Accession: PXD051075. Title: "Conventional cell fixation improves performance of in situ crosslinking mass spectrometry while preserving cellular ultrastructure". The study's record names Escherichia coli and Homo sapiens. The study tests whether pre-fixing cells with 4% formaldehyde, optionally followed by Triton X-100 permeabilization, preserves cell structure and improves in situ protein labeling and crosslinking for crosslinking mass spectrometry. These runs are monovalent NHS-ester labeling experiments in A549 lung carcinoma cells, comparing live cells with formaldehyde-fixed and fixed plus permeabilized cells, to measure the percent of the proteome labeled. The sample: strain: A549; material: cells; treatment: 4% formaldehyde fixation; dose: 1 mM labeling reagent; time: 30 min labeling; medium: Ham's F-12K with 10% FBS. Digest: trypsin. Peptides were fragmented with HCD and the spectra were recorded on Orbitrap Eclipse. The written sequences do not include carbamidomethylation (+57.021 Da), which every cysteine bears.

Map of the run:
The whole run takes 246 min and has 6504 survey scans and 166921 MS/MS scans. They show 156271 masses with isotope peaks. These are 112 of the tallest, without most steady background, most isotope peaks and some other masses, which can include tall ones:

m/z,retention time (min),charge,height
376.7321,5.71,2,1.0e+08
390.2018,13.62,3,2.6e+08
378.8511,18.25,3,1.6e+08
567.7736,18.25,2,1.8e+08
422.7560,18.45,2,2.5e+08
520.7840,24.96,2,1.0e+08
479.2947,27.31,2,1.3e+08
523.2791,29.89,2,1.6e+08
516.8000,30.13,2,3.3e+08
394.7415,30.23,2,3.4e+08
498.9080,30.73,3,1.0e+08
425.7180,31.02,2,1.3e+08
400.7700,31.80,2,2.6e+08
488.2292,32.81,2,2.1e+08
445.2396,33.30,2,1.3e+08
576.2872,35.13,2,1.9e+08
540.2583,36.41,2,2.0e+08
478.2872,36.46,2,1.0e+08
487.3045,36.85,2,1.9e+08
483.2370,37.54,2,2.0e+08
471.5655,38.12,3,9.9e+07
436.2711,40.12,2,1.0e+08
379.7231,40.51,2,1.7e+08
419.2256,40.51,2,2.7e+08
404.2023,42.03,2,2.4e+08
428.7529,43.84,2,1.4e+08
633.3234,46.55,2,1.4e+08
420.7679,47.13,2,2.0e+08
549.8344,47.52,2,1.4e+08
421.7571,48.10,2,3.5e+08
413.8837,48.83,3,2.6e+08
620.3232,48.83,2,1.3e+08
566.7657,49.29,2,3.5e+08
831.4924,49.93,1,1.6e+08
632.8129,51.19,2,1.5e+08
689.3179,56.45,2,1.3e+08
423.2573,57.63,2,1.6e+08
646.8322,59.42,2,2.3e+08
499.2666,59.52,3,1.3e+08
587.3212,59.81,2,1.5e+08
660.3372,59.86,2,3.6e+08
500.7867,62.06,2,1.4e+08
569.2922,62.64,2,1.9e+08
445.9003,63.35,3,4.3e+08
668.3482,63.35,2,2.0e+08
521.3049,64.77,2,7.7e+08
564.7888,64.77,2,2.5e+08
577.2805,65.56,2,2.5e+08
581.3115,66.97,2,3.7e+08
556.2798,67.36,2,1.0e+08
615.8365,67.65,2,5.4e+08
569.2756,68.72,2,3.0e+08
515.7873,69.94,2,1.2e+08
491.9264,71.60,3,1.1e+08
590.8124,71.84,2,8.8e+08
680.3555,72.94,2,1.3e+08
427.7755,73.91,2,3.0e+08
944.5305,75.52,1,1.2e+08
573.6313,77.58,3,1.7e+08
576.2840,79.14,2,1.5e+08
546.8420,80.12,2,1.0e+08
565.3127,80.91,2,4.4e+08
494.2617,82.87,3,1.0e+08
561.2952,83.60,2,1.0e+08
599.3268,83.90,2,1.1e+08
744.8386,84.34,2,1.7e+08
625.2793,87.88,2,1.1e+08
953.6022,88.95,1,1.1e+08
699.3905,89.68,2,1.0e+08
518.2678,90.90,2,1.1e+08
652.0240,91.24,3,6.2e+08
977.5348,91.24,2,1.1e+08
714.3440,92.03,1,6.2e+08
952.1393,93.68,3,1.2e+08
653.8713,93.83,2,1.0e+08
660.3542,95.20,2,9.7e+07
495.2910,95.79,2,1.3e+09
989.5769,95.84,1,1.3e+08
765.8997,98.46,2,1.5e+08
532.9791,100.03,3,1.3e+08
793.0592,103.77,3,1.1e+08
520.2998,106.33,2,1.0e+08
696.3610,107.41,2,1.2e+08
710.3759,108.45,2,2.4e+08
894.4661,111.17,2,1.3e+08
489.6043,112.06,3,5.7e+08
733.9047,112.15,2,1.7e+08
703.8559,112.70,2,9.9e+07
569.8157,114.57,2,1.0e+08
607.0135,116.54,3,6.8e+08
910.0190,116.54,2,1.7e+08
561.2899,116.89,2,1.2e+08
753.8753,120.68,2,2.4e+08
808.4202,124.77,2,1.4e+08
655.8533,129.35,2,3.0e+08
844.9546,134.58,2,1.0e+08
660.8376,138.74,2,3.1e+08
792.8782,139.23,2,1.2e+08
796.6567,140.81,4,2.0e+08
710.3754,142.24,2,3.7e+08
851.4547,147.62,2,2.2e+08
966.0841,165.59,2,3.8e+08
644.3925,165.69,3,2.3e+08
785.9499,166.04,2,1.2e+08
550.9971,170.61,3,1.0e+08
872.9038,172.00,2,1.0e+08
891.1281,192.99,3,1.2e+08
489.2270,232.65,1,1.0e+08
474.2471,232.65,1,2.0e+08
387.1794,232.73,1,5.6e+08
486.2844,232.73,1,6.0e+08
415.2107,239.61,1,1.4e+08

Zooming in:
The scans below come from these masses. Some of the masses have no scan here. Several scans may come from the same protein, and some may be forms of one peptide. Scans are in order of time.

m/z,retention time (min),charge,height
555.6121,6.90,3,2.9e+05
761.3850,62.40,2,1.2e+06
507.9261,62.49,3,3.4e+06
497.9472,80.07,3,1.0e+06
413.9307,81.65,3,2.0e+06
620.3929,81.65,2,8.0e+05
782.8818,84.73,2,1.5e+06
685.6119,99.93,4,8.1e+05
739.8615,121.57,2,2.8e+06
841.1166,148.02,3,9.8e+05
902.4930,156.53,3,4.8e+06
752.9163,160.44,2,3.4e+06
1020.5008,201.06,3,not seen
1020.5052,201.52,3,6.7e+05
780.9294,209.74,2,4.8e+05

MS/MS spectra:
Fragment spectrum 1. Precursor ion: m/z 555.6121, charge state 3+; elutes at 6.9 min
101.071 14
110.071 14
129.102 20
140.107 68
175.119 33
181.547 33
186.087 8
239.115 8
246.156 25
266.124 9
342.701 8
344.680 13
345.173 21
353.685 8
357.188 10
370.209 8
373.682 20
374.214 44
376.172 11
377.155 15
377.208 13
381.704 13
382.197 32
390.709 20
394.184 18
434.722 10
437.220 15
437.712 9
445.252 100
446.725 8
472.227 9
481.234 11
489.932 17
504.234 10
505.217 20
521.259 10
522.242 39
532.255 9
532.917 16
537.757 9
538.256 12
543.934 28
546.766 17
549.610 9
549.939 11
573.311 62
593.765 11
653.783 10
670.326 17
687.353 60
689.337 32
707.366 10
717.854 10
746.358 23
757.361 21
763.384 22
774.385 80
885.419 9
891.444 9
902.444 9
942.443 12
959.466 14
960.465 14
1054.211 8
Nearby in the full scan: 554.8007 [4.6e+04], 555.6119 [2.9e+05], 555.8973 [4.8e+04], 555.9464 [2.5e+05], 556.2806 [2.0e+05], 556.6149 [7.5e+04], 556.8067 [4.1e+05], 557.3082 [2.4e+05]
Ranking: {"QQHQK(prop)GQSNQAQAR": 0.90}
Assigned peaks:
ion	m/z
a1	101.071
Imm-H	110.071
y1	175.119
internal-GQ	186.087
b2-H2O	239.115
y2	246.156
internal-QH	266.124
b5-H2O++	344.680
b5-NH3++	345.173
b5++	353.685
y3-NH3	357.188
internal-QK(prop)G	370.209
b6-NH3++	373.682
y3	374.214
b3-H2O	376.172
b3-NH3	377.155
b6++	382.197
b3	394.184
b7-H2O++	437.220
b7-NH3++	437.712
y4	445.252
b4-H2O	504.234
b4-NH3	505.217
b4	522.242
b9-H2O++	537.757
b9-H2O++ isotope	538.256
b9++	546.766
parent-H2O+++	549.610
parent-NH3+++	549.939
y5	573.311
y6-NH3	670.326
y6	687.353
b5-NH3	689.337
b6-NH3	746.358
y7-NH3	757.361
b6	763.384
y7	774.385
y8-NH3	885.419
b7	891.444
y8	902.444
y9-NH3	942.443
y9	959.466
b8-H2O	960.465

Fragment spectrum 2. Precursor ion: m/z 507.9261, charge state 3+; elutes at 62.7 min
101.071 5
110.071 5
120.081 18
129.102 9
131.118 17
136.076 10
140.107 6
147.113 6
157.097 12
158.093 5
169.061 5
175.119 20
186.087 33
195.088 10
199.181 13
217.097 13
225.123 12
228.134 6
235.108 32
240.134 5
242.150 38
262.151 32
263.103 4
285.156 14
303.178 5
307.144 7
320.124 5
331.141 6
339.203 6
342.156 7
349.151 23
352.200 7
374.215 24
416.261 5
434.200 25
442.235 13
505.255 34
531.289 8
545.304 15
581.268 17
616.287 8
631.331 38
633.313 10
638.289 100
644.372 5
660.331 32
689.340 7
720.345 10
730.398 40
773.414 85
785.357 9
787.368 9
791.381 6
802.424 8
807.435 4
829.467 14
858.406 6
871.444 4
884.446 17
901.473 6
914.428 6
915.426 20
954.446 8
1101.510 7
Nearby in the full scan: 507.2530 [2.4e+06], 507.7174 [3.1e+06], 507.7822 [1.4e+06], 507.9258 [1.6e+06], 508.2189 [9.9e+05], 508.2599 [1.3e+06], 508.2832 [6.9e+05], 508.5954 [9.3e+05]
Ranking: {"IIGHFYASQMAQR": 0.99}
Assigned peaks:
ion	m/z
Imm-Q	101.071
Imm-H	110.071
Imm-F	120.081
Imm-Y	136.076
y1-NH3	158.093
y1	175.119
a2	199.181
y2	303.178
y3	374.215
y4	505.255
y5-NH3	616.287
y5	633.313
y6	720.345
y7	791.381
b7	802.424
b8-H2O	871.444
y8	954.446
y9	1101.510
Likely also present: LQIDEQLR (2+, m/z 507.78): b2 242.150, y3 416.261, y4 545.304, y5 660.331, y6 773.414, y7 901.473

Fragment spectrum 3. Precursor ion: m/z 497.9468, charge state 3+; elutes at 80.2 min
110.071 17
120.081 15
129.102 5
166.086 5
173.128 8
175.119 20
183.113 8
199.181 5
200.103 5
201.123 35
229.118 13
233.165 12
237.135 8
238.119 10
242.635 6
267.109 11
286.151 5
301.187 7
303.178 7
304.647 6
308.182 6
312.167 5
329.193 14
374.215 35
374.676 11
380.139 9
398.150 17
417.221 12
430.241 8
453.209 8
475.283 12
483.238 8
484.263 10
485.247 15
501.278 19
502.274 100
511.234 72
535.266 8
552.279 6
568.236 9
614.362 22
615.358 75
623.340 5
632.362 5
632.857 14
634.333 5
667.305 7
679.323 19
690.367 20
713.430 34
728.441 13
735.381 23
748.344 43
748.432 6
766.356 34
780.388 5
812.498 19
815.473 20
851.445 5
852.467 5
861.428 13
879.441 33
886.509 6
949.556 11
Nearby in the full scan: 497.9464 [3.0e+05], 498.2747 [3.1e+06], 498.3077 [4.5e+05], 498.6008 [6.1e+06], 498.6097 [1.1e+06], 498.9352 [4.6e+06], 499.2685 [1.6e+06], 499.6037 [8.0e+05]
Ranking: no peptide assigned

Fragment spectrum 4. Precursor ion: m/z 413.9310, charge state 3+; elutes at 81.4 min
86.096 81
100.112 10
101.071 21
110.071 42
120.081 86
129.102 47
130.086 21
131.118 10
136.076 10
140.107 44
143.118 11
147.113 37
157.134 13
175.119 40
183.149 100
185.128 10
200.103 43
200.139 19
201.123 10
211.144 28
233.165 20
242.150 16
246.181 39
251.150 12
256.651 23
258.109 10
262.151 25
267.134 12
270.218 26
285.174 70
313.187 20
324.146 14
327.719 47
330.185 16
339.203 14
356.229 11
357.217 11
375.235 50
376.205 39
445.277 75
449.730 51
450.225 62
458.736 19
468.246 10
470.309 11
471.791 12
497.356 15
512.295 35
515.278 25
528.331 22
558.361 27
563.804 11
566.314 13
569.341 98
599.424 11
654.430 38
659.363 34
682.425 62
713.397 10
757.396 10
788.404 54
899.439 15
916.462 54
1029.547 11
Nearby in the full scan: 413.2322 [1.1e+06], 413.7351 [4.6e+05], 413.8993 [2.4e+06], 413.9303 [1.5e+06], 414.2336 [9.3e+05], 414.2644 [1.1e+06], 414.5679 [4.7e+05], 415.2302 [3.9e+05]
Ranking: {"K(prop)IRDILAQVK": 0.50, "(prop)-KIRDILAQVK": 0.40}
The doubt is over which residue is modified.
Assigned peaks for the leading candidate:
ion	m/z
Imm-L/I	86.096
Imm-Q	101.071
y1-H2O	129.102
y1-NH3	130.086
y1	147.113
a1	157.134
y2	246.181
a2	270.218
b4++	285.174
internal-LAQ	313.187
y3-H2O	356.229
y3-NH3	357.217
y4	445.277
y8++	471.791
y9++	528.331
y5	558.361
b4	569.341
a5	654.430
b5	682.425

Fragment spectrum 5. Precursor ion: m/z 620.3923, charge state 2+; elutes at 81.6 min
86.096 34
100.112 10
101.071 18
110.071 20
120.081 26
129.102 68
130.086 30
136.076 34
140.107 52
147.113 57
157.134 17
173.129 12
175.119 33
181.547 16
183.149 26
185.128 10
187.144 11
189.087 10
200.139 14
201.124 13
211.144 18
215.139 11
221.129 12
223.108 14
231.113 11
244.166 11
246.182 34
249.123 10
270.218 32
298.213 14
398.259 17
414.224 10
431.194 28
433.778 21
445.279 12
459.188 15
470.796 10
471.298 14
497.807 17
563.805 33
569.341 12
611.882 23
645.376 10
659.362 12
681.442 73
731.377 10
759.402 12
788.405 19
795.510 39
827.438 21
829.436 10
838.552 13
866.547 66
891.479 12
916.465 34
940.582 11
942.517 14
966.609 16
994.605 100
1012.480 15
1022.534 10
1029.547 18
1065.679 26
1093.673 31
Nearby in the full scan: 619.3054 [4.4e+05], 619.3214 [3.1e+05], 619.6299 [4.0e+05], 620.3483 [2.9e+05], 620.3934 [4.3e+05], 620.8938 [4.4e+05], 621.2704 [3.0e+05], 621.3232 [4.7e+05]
Ranking: {"K(prop)IRDILAQVK": 0.90}
Assigned peaks:
ion	m/z
Imm-L/I	86.096
Imm-Q	101.071
y1-H2O	129.102
y1-NH3	130.086
y1	147.113
a1	157.134
y2	246.182
a2	270.218
b2	298.213
b6++	398.259
b7++	433.778
y4	445.279
b8++	497.807
b4	569.341
parent-NH3++	611.882
b6	795.510
a7	838.552
b7	866.547
a8	966.609
b8	994.605
a9	1065.679
b9	1093.673

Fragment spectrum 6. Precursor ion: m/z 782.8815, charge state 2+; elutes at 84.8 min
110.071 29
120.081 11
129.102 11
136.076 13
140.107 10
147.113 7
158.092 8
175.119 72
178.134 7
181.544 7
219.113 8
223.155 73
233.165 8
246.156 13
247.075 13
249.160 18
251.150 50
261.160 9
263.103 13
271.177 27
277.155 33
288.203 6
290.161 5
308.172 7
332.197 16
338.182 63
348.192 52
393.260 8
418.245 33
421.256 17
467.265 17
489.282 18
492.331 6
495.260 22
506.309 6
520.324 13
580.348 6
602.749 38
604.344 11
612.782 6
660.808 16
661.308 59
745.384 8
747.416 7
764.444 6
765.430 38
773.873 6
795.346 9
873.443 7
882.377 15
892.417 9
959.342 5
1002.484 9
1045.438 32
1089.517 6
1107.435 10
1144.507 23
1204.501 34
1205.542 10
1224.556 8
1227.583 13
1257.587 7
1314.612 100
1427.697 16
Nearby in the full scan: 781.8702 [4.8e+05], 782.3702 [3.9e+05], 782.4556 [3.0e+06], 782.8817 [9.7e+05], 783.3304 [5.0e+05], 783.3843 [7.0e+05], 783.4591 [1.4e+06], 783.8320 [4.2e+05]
Ranking: {"HIGLVYSGMGPDYR": 0.99}
Assigned peaks:
ion	m/z
Imm-H	110.071
Imm-Y	136.076
y1-NH3	158.092
y1	175.119
a2	223.155
b2	251.150
b3-H2O	290.161
b3	308.172
y2	338.182
a4	393.260
b4	421.256
a5	492.331
b5	520.324
parent-H2O++	773.873
y7	795.346
y8	882.377
y9	1045.438
y10	1144.507
b12	1227.583
y11	1257.587
y12	1314.612
y13	1427.697

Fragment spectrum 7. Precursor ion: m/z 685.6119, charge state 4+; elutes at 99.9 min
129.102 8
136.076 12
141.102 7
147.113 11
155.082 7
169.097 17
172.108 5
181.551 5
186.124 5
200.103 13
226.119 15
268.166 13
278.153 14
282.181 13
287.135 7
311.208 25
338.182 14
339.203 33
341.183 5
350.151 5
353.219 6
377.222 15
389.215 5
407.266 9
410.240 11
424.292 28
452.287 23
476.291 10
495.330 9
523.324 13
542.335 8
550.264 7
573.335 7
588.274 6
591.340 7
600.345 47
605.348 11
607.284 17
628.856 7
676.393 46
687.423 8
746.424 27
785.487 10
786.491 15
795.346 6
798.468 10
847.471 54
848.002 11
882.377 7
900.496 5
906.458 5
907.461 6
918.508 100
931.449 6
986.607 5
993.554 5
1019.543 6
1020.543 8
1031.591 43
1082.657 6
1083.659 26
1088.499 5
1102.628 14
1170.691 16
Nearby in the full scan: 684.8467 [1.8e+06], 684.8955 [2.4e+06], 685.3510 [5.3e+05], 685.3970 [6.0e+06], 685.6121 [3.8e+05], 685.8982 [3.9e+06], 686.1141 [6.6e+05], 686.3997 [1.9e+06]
Ranking: {"SVHKVEPITK(prop)HIGLVYSGMGPDYR": 0.25}
Assigned peaks:
ion	m/z
Imm-Y	136.076
b2-H2O	169.097
y2	338.182
b7++	389.215
y4	550.264
y5	607.284
y7	795.346
b14++	798.468
b15++	848.002
y8	882.377

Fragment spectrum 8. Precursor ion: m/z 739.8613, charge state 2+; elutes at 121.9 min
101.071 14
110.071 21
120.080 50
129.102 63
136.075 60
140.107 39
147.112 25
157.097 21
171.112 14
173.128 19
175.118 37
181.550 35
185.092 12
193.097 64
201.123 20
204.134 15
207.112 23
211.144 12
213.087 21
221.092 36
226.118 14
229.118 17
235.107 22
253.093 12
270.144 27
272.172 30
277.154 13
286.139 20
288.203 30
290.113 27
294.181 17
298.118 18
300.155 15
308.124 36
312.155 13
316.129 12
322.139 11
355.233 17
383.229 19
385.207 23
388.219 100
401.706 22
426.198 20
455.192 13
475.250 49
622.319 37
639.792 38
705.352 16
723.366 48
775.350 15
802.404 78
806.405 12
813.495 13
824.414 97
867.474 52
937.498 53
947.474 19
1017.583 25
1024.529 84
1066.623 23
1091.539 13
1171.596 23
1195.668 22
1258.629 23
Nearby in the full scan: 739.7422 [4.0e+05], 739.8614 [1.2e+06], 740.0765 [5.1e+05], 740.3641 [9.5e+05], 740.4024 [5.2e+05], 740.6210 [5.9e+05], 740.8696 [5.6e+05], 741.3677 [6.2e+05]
Ranking: {"GYSFSLTTFSPSGK": 0.99}
Assigned peaks:
ion	m/z
Imm-F	120.080
y1-H2O	129.102
Imm-Y	136.075
y1	147.112
internal-SP-CO	157.097
internal-SL-CO	173.128
internal-SP	185.092
a2	193.097
internal-SL	201.123
y2	204.134
internal-SF-CO	207.112
b2	221.092
internal-SF	235.107
b3-H2O	290.113
b3	308.124
internal-SFS	322.139
y4	388.219
b4	455.192
y5	475.250
y6	622.319
y7-H2O	705.352
y7	723.366
y8-H2O	806.405
y8	824.414
y9	937.498
y10	1024.529
y11	1171.596
y12	1258.629

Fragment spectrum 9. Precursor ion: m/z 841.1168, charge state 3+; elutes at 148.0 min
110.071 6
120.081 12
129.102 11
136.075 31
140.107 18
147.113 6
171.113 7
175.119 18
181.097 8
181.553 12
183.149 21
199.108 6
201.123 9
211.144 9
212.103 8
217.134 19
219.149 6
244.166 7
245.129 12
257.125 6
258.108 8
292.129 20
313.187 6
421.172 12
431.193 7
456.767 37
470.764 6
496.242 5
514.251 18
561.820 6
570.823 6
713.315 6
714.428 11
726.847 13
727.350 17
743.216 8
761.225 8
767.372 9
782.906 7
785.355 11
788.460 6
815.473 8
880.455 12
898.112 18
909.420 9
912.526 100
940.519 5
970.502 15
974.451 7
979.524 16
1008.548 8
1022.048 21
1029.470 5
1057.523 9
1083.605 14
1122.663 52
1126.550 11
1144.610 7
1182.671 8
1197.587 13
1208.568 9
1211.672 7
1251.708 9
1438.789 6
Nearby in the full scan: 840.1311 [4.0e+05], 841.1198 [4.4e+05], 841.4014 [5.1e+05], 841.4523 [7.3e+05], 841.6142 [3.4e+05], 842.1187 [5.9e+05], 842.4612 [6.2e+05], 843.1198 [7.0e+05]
Ranking: {"LAQQYYLVYQEPIPTAQLVQR": 0.99}
Assigned peaks:
ion	m/z
Imm-Y	136.075
y1	175.119
b3	313.187
internal-YQE	421.172
y8++	456.767
y6	714.428
b6	767.372
y7	815.473
b7	880.455
y8	912.526
b8	979.524
y10	1122.663
y11	1251.708

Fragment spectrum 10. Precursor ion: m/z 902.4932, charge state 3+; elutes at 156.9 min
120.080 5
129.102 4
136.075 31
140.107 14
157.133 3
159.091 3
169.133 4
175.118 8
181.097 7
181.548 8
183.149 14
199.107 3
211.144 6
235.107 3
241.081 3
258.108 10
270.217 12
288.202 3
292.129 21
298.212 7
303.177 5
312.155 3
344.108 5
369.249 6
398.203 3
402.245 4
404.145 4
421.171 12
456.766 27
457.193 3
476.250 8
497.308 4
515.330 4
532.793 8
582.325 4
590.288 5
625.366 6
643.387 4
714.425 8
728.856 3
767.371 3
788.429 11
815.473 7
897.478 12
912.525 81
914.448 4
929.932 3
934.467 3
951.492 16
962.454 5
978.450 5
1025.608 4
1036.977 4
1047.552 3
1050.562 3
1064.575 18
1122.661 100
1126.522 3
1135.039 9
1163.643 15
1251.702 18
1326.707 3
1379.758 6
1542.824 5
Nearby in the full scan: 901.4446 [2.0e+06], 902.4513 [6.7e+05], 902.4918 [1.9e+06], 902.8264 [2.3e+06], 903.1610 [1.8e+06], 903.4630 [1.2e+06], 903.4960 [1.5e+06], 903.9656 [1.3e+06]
Relative to scan 9, this peptide measures about 184.13 Da heavier. The peaks in common include scan 9's y1, y6, y7, y8, y8++, y10 and y11. Shifted by that mass: scan 9's b3 to 497.308 (b4 here), b6 to 951.492 (b7 here), b7 to 1064.575 (b8 here), b8 to 1163.643 (b9 here).
Ranking: {"K(prop)LAQQYYLVYQEPIPTAQLVQR": 0.50, "(prop)-KLAQQYYLVYQEPIPTAQLVQR": 0.35}
The doubt is over which residue is modified.
Assigned peaks for the leading candidate:
ion	m/z
Imm-Y	136.075
a1	157.133
y1	175.118
internal-PT-H2O	181.097
internal-PI-CO	183.149
internal-PT	199.107
internal-PI	211.144
internal-QE	258.108
a2	270.217
internal-QY	292.129
b2	298.212
y2	303.177
b3	369.249
internal-PTAQ	398.203
y3	402.245
internal-YQE	421.171
y8++	456.766
b7++	476.250
b4	497.308
y4	515.330
b8++	532.793
b9++	582.325
b5	625.366
y5	643.387
y6	714.425
b6	788.429
y7	815.473
b14++	897.478
y8	912.525
b7-NH3	934.467
b7	951.492
y9	1025.608
b8-NH3	1047.552
b8	1064.575
y10	1122.661
b9	1163.643
y11	1251.702
b10	1326.707
y12	1379.758
y13	1542.824

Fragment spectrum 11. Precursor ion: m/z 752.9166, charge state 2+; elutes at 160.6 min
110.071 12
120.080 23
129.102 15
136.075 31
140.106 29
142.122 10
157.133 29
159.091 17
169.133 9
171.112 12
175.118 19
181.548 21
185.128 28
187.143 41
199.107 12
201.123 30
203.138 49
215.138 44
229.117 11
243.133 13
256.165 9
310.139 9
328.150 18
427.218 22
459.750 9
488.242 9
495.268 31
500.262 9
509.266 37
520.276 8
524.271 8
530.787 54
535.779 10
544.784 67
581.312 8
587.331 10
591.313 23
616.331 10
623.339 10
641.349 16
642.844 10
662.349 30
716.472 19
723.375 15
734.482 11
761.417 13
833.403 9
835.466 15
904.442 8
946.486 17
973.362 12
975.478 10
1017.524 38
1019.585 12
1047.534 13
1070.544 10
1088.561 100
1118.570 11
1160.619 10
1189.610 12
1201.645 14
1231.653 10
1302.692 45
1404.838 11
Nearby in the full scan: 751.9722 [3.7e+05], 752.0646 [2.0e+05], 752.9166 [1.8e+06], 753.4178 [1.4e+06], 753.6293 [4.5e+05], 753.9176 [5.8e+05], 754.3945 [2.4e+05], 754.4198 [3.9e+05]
Ranking: {"LTPTEVKDYLAAIA": 0.90}
Assigned peaks:
ion	m/z
Imm-Y	136.075
y2-H2O	185.128
a2	187.143
y2	203.138
b2	215.138
y3-H2O	256.165
internal-PTE-H2O	310.139
internal-PTE	328.150
internal-PTEV	427.218
internal-KDYL	520.276
b9++	524.271
b11++	616.331
b6-H2O	623.339
b6	641.349
b12-H2O++	642.844
b9	1047.534
b10	1160.619
b11	1231.653
b12	1302.692

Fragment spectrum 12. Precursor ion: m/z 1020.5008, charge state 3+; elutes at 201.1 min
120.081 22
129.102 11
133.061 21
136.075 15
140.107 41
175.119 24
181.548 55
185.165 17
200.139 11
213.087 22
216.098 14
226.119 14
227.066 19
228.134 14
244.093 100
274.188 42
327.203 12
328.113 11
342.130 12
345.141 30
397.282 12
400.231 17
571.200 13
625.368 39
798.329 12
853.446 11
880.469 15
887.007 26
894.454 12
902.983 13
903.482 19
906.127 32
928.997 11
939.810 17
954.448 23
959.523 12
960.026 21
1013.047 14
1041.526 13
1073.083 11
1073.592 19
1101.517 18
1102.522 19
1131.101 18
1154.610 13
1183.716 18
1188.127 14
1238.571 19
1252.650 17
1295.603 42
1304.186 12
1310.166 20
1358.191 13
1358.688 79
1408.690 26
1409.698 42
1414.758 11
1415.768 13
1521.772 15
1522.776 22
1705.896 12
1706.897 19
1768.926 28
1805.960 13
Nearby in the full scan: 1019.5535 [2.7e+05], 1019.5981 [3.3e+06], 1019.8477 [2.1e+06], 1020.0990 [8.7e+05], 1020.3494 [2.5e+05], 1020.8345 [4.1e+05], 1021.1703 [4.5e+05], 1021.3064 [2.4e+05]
Relative to scan 2, the neutral mass is about 1537.72 Da heavier. The peaks in common include scan 2's y1, y8 and y9.
Ranking: {"DQTPDENDQVIVK(prop)IIGHFYASQMAQR": 0.90}
Assigned peaks:
ion	m/z
Imm-F	120.081
Imm-Y	136.075
y1	175.119
a2	216.098
b2-NH3	227.066
b2	244.093
b3-NH3	328.113
internal-PDE	342.130
b3	345.141
internal-IVK(prop)	397.282
internal-PDEND	571.200
y14++	853.446
y15-NH3++	894.454
y15++	902.983
y15++ isotope	903.482
y8	954.448
y16++	959.523
y16++ isotope	960.026
y18++	1073.083
y18++ isotope	1073.592
y9	1101.517
y9 isotope	1102.522
y10	1238.571
y11	1295.603
y23++	1358.191
y12	1408.690
y12 isotope	1409.698
y13	1521.772
y13 isotope	1522.776
y14	1705.896
y14 isotope	1706.897

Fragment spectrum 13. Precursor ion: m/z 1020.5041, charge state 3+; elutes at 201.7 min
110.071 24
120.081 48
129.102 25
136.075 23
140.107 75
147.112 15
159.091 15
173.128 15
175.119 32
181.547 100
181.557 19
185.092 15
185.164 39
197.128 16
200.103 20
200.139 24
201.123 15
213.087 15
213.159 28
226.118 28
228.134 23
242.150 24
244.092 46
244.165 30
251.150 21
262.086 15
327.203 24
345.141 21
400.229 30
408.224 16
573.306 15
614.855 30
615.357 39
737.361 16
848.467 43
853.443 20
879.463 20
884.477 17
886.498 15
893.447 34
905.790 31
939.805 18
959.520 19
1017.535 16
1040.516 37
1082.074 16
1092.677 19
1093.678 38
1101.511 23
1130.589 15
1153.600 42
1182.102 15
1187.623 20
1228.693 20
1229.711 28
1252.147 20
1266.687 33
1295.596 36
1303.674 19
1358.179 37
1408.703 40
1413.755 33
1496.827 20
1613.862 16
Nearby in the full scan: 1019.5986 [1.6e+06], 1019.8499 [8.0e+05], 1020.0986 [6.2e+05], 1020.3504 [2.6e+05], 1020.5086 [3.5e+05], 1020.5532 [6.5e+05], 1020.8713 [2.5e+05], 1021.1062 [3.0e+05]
Same neutral mass and time as scan 12, whose b2, b3, y9, y11, y12, y14++, y16++ and y23++ recur. So this is probably the same peptide, although on its own this scan gives no match.
Ranking: not identified

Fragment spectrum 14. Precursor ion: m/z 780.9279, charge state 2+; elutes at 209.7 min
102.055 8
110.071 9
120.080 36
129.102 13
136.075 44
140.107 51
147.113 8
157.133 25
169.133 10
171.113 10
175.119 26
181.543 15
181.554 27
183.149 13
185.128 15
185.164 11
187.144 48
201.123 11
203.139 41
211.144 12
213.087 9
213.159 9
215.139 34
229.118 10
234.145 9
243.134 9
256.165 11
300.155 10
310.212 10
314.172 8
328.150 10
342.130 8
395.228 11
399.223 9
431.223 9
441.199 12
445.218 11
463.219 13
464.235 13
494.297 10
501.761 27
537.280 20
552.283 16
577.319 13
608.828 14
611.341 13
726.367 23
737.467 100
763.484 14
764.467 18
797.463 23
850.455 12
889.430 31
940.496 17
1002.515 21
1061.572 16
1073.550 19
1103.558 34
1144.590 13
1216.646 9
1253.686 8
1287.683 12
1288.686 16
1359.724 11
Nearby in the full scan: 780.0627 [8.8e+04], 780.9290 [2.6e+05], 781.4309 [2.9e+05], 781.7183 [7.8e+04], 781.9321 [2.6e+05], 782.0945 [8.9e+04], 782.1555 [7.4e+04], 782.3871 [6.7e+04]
Ranking: {"LTPTEVK(prop)DYLAAIA": 0.40}
Assigned peaks:
ion	m/z
Imm-E	102.055
Imm-Y	136.075
y2-H2O	185.128
a2	187.144
y2	203.139
b2	215.139
y3-H2O	256.165
internal-TPT	300.155
internal-PTE	328.150
b4-H2O	395.228
internal-VK(prop)D	399.223
internal-K(prop)DY	463.219
b9++	552.283
b10++	608.828
internal-PTEVK(prop)	611.341
internal-PTEVK(prop)D	726.367
b8	940.496
b9	1103.558
b10	1216.646
b11	1287.683
b11 isotope	1288.686

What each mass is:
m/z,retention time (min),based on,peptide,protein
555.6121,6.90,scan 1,QQHQK(prop)GQSNQAQAR,IGF2BP1
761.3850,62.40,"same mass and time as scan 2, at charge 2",IIGHFYASQMAQR,IGF2BP1
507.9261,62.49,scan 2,IIGHFYASQMAQR,IGF2BP1
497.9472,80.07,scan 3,unlabelled,-
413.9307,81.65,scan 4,K(prop)IRDILAQVK (site uncertain),IGF2BP1
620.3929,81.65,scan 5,K(prop)IRDILAQVK,IGF2BP1
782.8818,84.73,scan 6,HIGLVYSGMGPDYR,PSMA2
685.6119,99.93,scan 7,SVHKVEPITK(prop)HIGLVYSGMGPDYR (only a guess),"PSMA2, if the peptide is right"
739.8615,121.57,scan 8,GYSFSLTTFSPSGK,PSMA2
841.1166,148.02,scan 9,LAQQYYLVYQEPIPTAQLVQR,PSMA2
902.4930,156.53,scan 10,K(prop)LAQQYYLVYQEPIPTAQLVQR (site uncertain),PSMA2
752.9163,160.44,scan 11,LTPTEVKDYLAAIA,PSMA2
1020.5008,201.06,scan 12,DQTPDENDQVIVK(prop)IIGHFYASQMAQR,IGF2BP1
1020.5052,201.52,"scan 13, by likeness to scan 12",DQTPDENDQVIVK(prop)IIGHFYASQMAQR,IGF2BP1
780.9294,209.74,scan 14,LTPTEVK(prop)DYLAAIA (only a guess),"PSMA2, if the peptide is right"

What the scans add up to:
- Scans 1, 2, 4, 5 and 12: 4 peptides of Insulin-like growth factor 2 mRNA-binding protein 1 (IGF2BP1, Q9NZI8). These scans cover residues 526-575 of its 577 residues.
- Scans 6, 8, 9, 10 and 11: 5 peptides of Proteasome subunit alpha type-2 (PSMA2, P25787). These scans cover residues 5-18, 71-84, 92-113 and 221-234 of its 234 residues. Scans 7 and 14 may belong here too.